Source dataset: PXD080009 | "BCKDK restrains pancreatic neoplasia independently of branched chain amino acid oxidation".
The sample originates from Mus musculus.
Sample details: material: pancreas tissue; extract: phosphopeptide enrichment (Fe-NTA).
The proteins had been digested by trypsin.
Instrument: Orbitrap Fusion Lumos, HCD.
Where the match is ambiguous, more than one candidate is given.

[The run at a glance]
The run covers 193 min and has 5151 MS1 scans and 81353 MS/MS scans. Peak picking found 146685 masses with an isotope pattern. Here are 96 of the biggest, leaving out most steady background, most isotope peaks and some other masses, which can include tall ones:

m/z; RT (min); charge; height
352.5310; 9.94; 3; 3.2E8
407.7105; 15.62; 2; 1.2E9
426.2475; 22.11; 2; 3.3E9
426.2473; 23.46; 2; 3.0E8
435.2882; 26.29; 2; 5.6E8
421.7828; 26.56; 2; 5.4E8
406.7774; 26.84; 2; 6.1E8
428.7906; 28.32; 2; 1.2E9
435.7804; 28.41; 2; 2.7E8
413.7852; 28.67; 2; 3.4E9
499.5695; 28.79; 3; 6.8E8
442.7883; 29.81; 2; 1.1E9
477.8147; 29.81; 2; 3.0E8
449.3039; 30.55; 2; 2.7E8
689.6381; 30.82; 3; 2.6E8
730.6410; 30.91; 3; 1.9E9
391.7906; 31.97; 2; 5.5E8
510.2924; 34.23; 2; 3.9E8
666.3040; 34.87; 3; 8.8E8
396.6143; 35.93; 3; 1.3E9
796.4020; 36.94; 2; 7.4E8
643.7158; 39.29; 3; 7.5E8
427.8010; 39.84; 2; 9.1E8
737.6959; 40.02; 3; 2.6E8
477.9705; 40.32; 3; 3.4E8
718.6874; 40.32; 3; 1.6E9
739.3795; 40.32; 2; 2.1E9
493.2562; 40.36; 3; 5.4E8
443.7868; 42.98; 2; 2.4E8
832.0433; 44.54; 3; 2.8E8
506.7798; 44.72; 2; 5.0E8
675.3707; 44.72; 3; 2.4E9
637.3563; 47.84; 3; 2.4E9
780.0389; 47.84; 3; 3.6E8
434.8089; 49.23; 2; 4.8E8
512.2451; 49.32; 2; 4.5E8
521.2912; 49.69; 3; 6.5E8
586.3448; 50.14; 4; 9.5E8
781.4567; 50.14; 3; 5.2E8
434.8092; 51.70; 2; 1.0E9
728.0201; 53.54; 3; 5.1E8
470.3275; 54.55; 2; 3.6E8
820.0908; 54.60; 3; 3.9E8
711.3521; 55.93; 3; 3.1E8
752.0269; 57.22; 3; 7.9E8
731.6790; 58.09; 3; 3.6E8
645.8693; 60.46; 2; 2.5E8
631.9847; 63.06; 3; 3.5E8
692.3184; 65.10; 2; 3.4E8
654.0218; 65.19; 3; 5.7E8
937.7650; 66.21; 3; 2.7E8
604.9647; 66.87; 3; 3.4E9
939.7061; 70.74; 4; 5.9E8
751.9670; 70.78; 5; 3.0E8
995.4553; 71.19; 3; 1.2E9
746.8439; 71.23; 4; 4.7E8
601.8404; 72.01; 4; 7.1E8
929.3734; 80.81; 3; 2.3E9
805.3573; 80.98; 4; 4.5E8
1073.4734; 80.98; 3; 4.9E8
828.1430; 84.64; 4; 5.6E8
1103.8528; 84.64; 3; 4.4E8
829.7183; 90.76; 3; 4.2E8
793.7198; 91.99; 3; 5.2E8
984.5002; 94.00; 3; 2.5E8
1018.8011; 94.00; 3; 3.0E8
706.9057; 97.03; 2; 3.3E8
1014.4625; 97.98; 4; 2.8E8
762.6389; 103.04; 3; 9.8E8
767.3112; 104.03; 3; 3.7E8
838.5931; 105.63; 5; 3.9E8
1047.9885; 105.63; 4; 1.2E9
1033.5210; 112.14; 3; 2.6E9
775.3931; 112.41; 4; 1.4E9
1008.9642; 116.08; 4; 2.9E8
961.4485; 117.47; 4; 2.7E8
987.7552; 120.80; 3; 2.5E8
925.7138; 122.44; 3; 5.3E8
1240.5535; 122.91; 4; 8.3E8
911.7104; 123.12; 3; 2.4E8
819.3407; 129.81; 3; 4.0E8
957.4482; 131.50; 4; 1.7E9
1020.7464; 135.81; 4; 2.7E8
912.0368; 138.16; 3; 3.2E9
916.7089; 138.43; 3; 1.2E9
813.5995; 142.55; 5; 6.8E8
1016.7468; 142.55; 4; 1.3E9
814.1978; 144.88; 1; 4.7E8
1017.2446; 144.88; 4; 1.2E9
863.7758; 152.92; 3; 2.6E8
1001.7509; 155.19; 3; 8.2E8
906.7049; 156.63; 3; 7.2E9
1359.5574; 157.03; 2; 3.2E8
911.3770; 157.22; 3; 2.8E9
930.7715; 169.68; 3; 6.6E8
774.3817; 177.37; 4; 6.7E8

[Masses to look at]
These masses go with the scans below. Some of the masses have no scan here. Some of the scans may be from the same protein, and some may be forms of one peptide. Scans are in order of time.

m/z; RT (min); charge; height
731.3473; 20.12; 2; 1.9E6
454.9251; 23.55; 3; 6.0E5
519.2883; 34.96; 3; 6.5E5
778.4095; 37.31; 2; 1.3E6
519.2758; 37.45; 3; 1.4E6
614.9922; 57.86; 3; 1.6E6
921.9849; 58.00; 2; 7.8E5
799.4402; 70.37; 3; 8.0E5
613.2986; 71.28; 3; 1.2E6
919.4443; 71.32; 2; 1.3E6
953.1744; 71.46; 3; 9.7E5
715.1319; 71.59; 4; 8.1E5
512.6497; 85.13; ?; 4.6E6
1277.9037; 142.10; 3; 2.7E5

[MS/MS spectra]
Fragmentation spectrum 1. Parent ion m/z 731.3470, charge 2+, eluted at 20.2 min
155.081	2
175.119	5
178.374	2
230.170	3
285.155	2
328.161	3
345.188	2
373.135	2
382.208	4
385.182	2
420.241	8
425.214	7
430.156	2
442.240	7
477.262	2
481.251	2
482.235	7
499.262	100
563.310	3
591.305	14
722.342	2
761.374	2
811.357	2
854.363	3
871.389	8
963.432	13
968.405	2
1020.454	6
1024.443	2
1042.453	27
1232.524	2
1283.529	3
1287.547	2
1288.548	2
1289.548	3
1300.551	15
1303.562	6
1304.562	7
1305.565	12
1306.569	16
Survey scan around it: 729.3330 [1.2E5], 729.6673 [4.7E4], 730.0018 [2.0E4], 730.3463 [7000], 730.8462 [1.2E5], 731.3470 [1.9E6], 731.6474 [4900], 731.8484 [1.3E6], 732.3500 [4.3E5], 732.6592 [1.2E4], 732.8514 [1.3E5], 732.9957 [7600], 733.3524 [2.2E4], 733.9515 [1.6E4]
Top candidate: (tmtpro)-DGNP(ox)GSDGPP(ox)GR
Estimated confidence: moderate
Source protein: Collagen alpha-2(I) chain (Col1a2, Q01149), if the peptide is right
Matched peaks: y(5) at 499.262, y(11) at 1042.453, b(3) at 591.305, b(7) at 963.432, y(9) at 871.389, b(1) at 420.241, y(4)-NH3 at 425.214, y(4) at 442.240, y(5)-NH3 at 482.235, b(8) at 1020.454, y(1) at 175.119, a(3) at 563.310, y(3)-NH3 at 328.161, y(9)-NH3 at 854.363, int. GP at 155.081, precursor-H2O^2 at 722.342, int. P(ox)GSD at 373.135, b(2) at 477.262, y(3) at 345.188, y(10)-NH3 at 968.405, b(5) at 761.374, int. P(ox)GSDG at 430.156, y(11)-H2O at 1024.443

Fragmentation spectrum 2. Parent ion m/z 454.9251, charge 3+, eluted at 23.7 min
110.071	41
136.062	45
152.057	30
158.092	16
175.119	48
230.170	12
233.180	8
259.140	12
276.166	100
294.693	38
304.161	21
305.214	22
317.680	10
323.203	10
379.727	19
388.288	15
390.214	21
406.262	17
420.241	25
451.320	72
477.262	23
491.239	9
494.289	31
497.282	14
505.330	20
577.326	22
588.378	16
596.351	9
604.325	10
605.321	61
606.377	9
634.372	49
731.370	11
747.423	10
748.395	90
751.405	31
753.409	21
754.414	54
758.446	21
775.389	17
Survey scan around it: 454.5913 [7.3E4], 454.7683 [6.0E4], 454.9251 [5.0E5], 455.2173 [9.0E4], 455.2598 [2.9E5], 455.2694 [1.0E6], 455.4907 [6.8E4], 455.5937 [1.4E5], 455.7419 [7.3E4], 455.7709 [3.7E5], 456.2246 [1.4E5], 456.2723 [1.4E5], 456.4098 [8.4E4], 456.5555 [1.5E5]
Top candidate: (tmtpro)-DGQP(ox)GHK(tmtpro)
Estimated confidence: high
Source protein: Collagen alpha-2(I) chain (Col1a2, Q01149)
Matched peaks: y(1) at 451.320, b(3) at 605.321, imm(H) at 110.071, y(2)^2 at 294.693, b(1) at 420.241, b(2) at 477.262, a(3) at 577.326, intact tag at 305.214, y(4) at 758.446, y(4)^2 at 379.727, b(5) at 775.389, y(2) at 588.378, y(3)^2 at 323.203

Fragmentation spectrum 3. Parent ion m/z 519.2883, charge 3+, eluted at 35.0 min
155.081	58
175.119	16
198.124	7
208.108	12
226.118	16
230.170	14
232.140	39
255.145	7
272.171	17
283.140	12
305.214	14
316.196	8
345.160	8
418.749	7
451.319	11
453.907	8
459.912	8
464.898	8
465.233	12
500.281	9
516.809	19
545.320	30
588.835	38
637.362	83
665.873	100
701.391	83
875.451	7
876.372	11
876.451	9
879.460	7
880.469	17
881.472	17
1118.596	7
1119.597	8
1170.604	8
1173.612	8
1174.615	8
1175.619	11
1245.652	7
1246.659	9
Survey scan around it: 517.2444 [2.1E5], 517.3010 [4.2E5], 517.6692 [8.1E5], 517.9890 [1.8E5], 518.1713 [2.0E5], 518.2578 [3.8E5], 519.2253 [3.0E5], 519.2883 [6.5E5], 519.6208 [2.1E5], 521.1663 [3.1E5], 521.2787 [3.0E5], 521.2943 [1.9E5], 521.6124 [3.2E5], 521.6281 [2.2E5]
Top candidate: GPAGPSGPVGK(tmtpro)DGR
Estimated confidence: very high
Source protein: Collagen alpha-2(I) chain (Col1a2, Q01149)
Matched peaks: y(11)^2 at 665.873, y(12)^2 at 701.391, y(10)^2 at 637.362, b(2) at 155.081, y(2) at 232.140, y(9)^2 at 588.835, y(8)^2 at 545.320, y(7)^2 at 516.809, b(3) at 226.118, y(1) at 175.119, intact tag at 305.214, b(3)-H2O at 208.108, b(4) at 283.140, y(13)^3 at 500.281, a(4) at 255.145, a(3) at 198.124, y(5)^2 at 418.749

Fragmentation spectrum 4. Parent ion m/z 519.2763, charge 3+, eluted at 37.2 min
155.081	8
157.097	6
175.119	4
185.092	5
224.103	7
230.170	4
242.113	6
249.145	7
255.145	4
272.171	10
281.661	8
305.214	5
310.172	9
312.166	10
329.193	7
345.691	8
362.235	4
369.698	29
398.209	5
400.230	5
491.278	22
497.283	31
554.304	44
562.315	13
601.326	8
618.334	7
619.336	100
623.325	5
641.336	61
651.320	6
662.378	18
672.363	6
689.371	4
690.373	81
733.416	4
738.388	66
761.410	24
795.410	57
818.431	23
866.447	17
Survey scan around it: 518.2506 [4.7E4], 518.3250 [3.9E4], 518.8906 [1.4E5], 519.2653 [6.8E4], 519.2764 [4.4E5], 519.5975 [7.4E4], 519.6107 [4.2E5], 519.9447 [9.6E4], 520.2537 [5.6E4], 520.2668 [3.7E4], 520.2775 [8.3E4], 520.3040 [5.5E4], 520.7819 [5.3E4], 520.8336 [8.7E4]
Top candidate: (tmtpro)-GEAGAAGPSGPAGPR
Estimated confidence: very high
Source protein: Collagen alpha-2(I) chain (Col1a2, Q01149)
Matched peaks: b(4) at 619.336, b(5) at 690.373, y(8) at 738.388, y(7) at 641.336, y(9) at 795.410, y(6) at 554.304, y(5) at 497.283, y(8)^2 at 369.698, b(6) at 761.410, b(7) at 818.431, b(2) at 491.278, a(5) at 662.378, y(10) at 866.447, b(3) at 562.315, y(3)-NH3 at 312.166, y(2) at 272.171, b(4)-H2O at 601.326, int. GP at 155.081, y(3) at 329.193, y(5)^2 at 249.145, int. GPS-H2O at 224.103, int. PS-CO at 157.097, b(5)-H2O at 672.363, int. GPS at 242.113, int. PS at 185.092, y(4) at 400.230, y(9)^2 at 398.209, y(7)-H2O at 623.325, intact tag at 305.214, b(1) at 362.235, a(6) at 733.416, y(2)-NH3 at 255.145, y(1) at 175.119

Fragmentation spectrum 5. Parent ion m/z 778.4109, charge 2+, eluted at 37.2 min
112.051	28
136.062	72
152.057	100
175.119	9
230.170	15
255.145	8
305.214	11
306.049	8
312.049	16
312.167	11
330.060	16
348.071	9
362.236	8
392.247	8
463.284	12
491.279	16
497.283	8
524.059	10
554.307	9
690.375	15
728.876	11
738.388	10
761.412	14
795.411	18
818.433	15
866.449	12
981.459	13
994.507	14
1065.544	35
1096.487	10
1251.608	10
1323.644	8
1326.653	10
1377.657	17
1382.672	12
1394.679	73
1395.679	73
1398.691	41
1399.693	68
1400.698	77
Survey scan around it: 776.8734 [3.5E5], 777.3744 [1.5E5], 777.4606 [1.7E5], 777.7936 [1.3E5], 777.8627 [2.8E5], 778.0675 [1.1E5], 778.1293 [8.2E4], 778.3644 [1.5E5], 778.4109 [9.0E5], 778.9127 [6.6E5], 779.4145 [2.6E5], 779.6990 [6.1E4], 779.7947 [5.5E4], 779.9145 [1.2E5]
Same neutral mass as scan 4, in a different charge state and at about the same time. Shared peaks include scan 4's b(6), b(7), y(1), y(5), y(6), y(8), y(9) and y(10).
Top candidate: (tmtpro)-GEAGAAGPSGPAGPR
Estimated confidence: very high
Source protein: Collagen alpha-2(I) chain (Col1a2, Q01149)
Matched peaks: y(13) at 1065.544, y(9) at 795.411, b(2) at 491.279, b(7) at 818.433, b(5) at 690.375, b(6) at 761.412, y(12) at 994.507, a(2) at 463.284, y(10) at 866.449, intact tag at 305.214, y(3)-NH3 at 312.167, y(8) at 738.388, y(6) at 554.307, y(1) at 175.119, y(5) at 497.283, b(1) at 362.236, y(2)-NH3 at 255.145

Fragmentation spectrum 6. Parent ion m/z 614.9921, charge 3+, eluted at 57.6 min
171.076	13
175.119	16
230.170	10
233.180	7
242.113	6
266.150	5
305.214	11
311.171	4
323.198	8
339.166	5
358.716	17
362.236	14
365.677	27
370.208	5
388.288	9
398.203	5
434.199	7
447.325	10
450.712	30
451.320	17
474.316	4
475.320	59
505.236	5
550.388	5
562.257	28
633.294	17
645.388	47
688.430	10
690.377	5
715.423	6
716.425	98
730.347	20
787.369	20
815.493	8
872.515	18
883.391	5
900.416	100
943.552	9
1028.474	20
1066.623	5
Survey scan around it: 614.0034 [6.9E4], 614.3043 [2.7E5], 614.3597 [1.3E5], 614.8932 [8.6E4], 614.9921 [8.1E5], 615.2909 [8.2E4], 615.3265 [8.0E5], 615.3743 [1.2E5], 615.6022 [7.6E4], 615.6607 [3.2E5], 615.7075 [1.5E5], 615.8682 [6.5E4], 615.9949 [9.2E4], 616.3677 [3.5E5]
Top candidate: (tmtpro)-GIP(ox)GAVGAP(ox)GPAGASGDR
Estimated confidence: moderate
Source protein: Collagen alpha-2(I) chain (Col1a2, Q01149), if the peptide is right
Matched peaks: y(10) at 900.416, b(5) at 716.425, b(2) at 475.320, b(4) at 645.388, y(10)^2 at 450.712, y(6) at 562.257, y(8)^2 at 365.677, y(8) at 730.347, y(9) at 787.369, y(12) at 1028.474, b(7) at 872.515, y(7) at 633.294, y(1) at 175.119, b(1) at 362.236, int. P(ox)G at 171.076, intact tag at 305.214, a(2) at 447.325, a(5) at 688.430, b(8) at 943.552, b(6) at 815.493, y(4) at 434.199, int. P(ox)GA at 242.113, y(5) at 505.236, int. P(ox)GAVG at 398.203, int. AP(ox)GP at 339.166, y(10)-NH3 at 883.391

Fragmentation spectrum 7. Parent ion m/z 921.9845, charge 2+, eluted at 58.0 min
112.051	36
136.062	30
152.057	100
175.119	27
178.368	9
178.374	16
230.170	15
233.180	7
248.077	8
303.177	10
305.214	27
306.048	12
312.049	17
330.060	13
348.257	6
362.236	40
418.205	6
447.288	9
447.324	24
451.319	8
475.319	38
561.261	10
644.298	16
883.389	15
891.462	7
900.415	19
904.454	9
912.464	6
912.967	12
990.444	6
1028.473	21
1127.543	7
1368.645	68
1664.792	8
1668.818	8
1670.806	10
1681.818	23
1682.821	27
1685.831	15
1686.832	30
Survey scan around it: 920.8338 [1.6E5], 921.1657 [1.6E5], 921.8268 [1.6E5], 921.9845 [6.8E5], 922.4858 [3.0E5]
Top candidate: (tmtpro)-GIP(ox)GAVGAP(ox)GPAGASGDR
Estimated confidence: very low
Source protein: Collagen alpha-2(I) chain (Col1a2, Q01149), if the peptide is right
Matched peaks: y(16) at 1368.645, b(1) at 362.236, b(2) at 475.319, y(1) at 175.119, intact tag at 305.214, a(2) at 447.324, y(12) at 1028.473, y(10) at 900.415, y(10)-NH3 at 883.389, y(13) at 1127.543

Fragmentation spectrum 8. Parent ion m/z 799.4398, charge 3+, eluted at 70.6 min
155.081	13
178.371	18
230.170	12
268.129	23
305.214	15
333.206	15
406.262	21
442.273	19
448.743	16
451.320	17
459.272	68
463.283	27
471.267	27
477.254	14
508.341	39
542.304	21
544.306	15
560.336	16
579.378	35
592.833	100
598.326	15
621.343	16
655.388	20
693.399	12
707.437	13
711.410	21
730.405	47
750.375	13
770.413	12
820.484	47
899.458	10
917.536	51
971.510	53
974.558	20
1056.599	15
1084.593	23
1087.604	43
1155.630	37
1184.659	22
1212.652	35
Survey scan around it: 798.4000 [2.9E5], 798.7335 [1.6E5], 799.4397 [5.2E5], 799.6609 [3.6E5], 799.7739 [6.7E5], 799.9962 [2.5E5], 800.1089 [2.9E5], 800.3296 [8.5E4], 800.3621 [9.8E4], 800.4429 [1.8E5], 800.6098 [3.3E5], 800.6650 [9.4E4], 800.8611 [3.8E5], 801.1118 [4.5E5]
Top candidate: (tmtpro)-TGPP(ox)GPSGIAGPP(ox)GPP(ox)GAAGK(tmtpro)
Estimated confidence: moderate
Source protein: Collagen alpha-2(I) chain (Col1a2, Q01149), if the peptide is right
Matched peaks: y(10)^2 at 592.833, y(7)^2 at 459.272, b(8) at 971.510, y(7) at 917.536, b(5) at 730.405, y(6) at 820.484, y(9) at 1087.604, y(2) at 508.341, b(10) at 1155.630, y(3) at 579.378, b(11) at 1212.652, b(2) at 463.283, int. GPP(ox) at 268.129, b(9) at 1084.593, y(10) at 1184.659, b(1) at 406.262, y(8) at 974.558, y(1) at 451.320, b(3) at 560.336, y(11)^2 at 621.343, y(9)^2 at 544.306, intact tag at 305.214, a(9) at 1056.599, y(5) at 707.437, int. GP at 155.081

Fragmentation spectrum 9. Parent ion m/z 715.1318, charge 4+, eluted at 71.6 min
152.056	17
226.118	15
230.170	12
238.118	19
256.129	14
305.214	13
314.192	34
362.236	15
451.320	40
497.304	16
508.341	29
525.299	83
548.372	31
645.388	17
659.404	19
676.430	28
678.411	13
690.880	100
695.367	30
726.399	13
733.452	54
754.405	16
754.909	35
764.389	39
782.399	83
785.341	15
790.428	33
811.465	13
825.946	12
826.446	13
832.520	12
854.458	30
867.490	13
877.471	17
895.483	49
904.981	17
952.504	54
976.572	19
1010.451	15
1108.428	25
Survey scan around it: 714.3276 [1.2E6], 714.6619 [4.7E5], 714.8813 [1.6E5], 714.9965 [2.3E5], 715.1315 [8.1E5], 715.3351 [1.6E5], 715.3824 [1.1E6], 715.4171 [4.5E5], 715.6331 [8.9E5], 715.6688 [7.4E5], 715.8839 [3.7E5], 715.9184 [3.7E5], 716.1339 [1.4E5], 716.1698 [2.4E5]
Top candidate: (tmtpro)-GYP(ox)GSIGPTGAAGAP(ox)GPHGSVGPAGK(tmtpro)
Estimated confidence: moderate
Source protein: Collagen alpha-2(I) chain (Col1a2, Q01149), if the peptide is right
Matched peaks: y(12)^2 at 690.880, b(2) at 525.299, b(5) at 782.399, b(7) at 952.504, y(5) at 733.452, b(6) at 895.483, y(1) at 451.320, b(5)-H2O at 764.389, y(14)^2 at 754.909, y(15)^2 at 790.428, b(4) at 695.367, y(17)^2 at 854.458, y(2) at 508.341, y(4) at 676.430, y(4)-NH3 at 659.404, int. GPT-H2O at 238.118, y(8) at 976.572, b(6)-H2O at 877.471, y(18)^2 at 904.981, a(5) at 754.405, a(2) at 497.304, int. GPA at 226.118, b(1) at 362.236, int. GPT at 256.129, a(6) at 867.490, y(16)^2 M+1 at 826.446, intact tag at 305.214, y(13)^2 at 726.399, y(6) at 832.520, y(16)^2 at 825.946

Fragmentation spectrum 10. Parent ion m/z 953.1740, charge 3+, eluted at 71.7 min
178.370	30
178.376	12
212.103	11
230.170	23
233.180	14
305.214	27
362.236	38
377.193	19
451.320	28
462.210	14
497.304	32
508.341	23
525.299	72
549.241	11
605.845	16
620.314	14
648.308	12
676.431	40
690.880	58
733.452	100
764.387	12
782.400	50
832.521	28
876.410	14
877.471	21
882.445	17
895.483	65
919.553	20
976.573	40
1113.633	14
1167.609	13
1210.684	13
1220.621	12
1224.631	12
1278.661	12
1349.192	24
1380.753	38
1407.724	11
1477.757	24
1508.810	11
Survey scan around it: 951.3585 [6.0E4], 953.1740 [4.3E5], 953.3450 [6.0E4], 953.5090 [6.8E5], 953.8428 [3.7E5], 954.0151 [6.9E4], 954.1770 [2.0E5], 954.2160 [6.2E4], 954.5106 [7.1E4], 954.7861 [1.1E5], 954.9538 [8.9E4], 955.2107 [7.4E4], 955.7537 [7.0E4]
Top candidate: (tmtpro)-GYP(ox)GSIGPTGAAGAP(ox)GPHGSVGPAGK(tmtpro)
Estimated confidence: moderate
Source protein: Collagen alpha-2(I) chain (Col1a2, Q01149), if the peptide is right
Matched peaks: y(5) at 733.452, b(2) at 525.299, b(6) at 895.483, y(12)^2 at 690.880, b(5) at 782.400, y(8) at 976.573, y(4) at 676.431, y(12) at 1380.753, b(1) at 362.236, a(2) at 497.304, y(6) at 832.521, y(1) at 451.320, intact tag at 305.214, b(14) at 1477.757, y(2) at 508.341, b(6)-H2O at 877.471, y(7) at 919.553, y(10)^2 at 605.845, int. P(ox)GPHG at 462.210, y(9) at 1113.633, y(10) at 1210.684, b(5)-H2O at 764.387, b(11) at 1278.661, int. P(ox)GPHGS at 549.241, y(14) at 1508.810

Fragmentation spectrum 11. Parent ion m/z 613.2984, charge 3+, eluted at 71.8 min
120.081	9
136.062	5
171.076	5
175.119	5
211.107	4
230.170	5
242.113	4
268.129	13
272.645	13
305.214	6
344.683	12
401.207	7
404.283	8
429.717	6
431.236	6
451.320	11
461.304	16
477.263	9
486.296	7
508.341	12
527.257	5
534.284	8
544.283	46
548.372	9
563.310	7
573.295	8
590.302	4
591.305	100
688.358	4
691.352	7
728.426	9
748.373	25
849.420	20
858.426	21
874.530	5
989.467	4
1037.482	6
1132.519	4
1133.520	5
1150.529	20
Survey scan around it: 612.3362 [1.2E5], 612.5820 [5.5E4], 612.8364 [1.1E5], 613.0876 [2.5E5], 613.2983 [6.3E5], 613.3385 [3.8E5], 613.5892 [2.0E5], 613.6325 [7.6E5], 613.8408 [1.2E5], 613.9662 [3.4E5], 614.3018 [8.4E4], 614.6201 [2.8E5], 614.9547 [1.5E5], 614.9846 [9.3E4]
Top candidate: (tmtpro)-GDGGPP(ox)GMTGFP(ox)GAAGR
Estimated confidence: high
Source protein: Collagen alpha-2(I) chain (Col1a2, Q01149)
Matched peaks: b(4) at 591.305, y(6) at 544.283, y(8) at 748.373, b(7) at 858.426, y(9) at 849.420, y(12) at 1150.529, int. GPP(ox) at 268.129, y(6)^2 at 272.645, b(2) at 477.263, imm(F) at 120.081, b(3) at 534.284, b(4)-H2O at 573.295, a(4) at 563.310, y(7) at 691.352, y(5) at 431.236, y(11) at 1037.482, intact tag at 305.214, y(6)-NH3 at 527.257, int. P(ox)G at 171.076, y(12)-H2O M+1 at 1133.520, y(1) at 175.119, int. P(ox)GA at 242.113, b(5) at 688.358, y(12)-H2O at 1132.519, int. PP(ox) at 211.107, b(8) at 989.467

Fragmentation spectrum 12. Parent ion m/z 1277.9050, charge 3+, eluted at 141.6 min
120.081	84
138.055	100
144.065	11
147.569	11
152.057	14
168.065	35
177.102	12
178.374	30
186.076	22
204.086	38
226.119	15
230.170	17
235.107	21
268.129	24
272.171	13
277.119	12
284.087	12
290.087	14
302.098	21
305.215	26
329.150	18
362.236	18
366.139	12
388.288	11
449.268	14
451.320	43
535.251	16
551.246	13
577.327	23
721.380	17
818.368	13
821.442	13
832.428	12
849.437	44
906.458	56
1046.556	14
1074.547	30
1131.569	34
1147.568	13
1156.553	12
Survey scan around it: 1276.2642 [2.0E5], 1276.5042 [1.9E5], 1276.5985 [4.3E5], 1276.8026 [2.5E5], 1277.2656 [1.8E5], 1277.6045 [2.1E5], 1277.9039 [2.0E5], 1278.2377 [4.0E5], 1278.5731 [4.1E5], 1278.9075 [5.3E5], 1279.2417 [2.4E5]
Top candidate: (tmtpro)-GSQGSQGPAGPPGPPGPPGPPGVS(ph)GGGYDFGFEGDFY
Estimated confidence: low
Competing matches: (tmtpro)-GSQGSQGPAGPPGPPGPPGPPGVSGGGY(ph)DFGFEGDFY [very low]; (tmtpro)-GSQGSQGPAGPPGPPGPPGPPGVSGGGYDFGFEGDFY(ph) [very low]
The peaks do not settle the modification site.
Source protein: Collagen alpha-2(I) chain (Col1a2, Q01149)
Matched peaks (top candidate): imm(F) at 120.081, b(7) at 906.458, b(6) at 849.437, b(10) at 1131.569, b(9) at 1074.547, intact tag at 305.215, b(3) at 577.327, int. EGD at 302.098, y(2) at 329.150, b(1) at 362.236, b(5) at 721.380, int. GPA at 226.119, a(9) at 1046.556, b(2) at 449.268, a(6) at 821.442, int. EGD-H2O at 284.087

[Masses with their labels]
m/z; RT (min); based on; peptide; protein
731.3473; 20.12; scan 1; (tmtpro)-DGNP(ox)GSDGPP(ox)GR (uncertain); Col1a2, if the peptide is right
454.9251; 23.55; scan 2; (tmtpro)-DGQP(ox)GHK(tmtpro); Col1a2
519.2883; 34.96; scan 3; GPAGPSGPVGK(tmtpro)DGR; Col1a2
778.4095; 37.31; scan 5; (tmtpro)-GEAGAAGPSGPAGPR; Col1a2
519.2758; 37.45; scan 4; (tmtpro)-GEAGAAGPSGPAGPR; Col1a2
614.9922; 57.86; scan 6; (tmtpro)-GIP(ox)GAVGAP(ox)GPAGASGDR (uncertain); Col1a2, if the peptide is right
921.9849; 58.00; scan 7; (tmtpro)-GIP(ox)GAVGAP(ox)GPAGASGDR (only a guess); Col1a2, if the peptide is right
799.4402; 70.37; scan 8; (tmtpro)-TGPP(ox)GPSGIAGPP(ox)GPP(ox)GAAGK(tmtpro) (uncertain); Col1a2, if the peptide is right
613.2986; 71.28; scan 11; (tmtpro)-GDGGPP(ox)GMTGFP(ox)GAAGR; Col1a2
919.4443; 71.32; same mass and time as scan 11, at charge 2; (tmtpro)-GDGGPP(ox)GMTGFP(ox)GAAGR; Col1a2
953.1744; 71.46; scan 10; (tmtpro)-GYP(ox)GSIGPTGAAGAP(ox)GPHGSVGPAGK(tmtpro) (uncertain); Col1a2, if the peptide is right
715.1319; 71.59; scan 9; (tmtpro)-GYP(ox)GSIGPTGAAGAP(ox)GPHGSVGPAGK(tmtpro) (uncertain); Col1a2, if the peptide is right
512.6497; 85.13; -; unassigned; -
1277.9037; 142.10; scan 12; (tmtpro)-GSQGSQGPAGPPGPPGPPGPPGVS(ph)GGGYDFGFEGDFY (site uncertain); Col1a2

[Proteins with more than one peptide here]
- Scans 2, 3, 4, 5, 11 and 12: 5 peptides of Collagen alpha-2(I) chain (Col1a2, Q01149). These scans cover residues 700-714, 784-800, 945-951, 1060-1073 and 1087-1123 of its 1372 residues. Scans 1, 6, 7, 8, 9 and 10 may belong here too.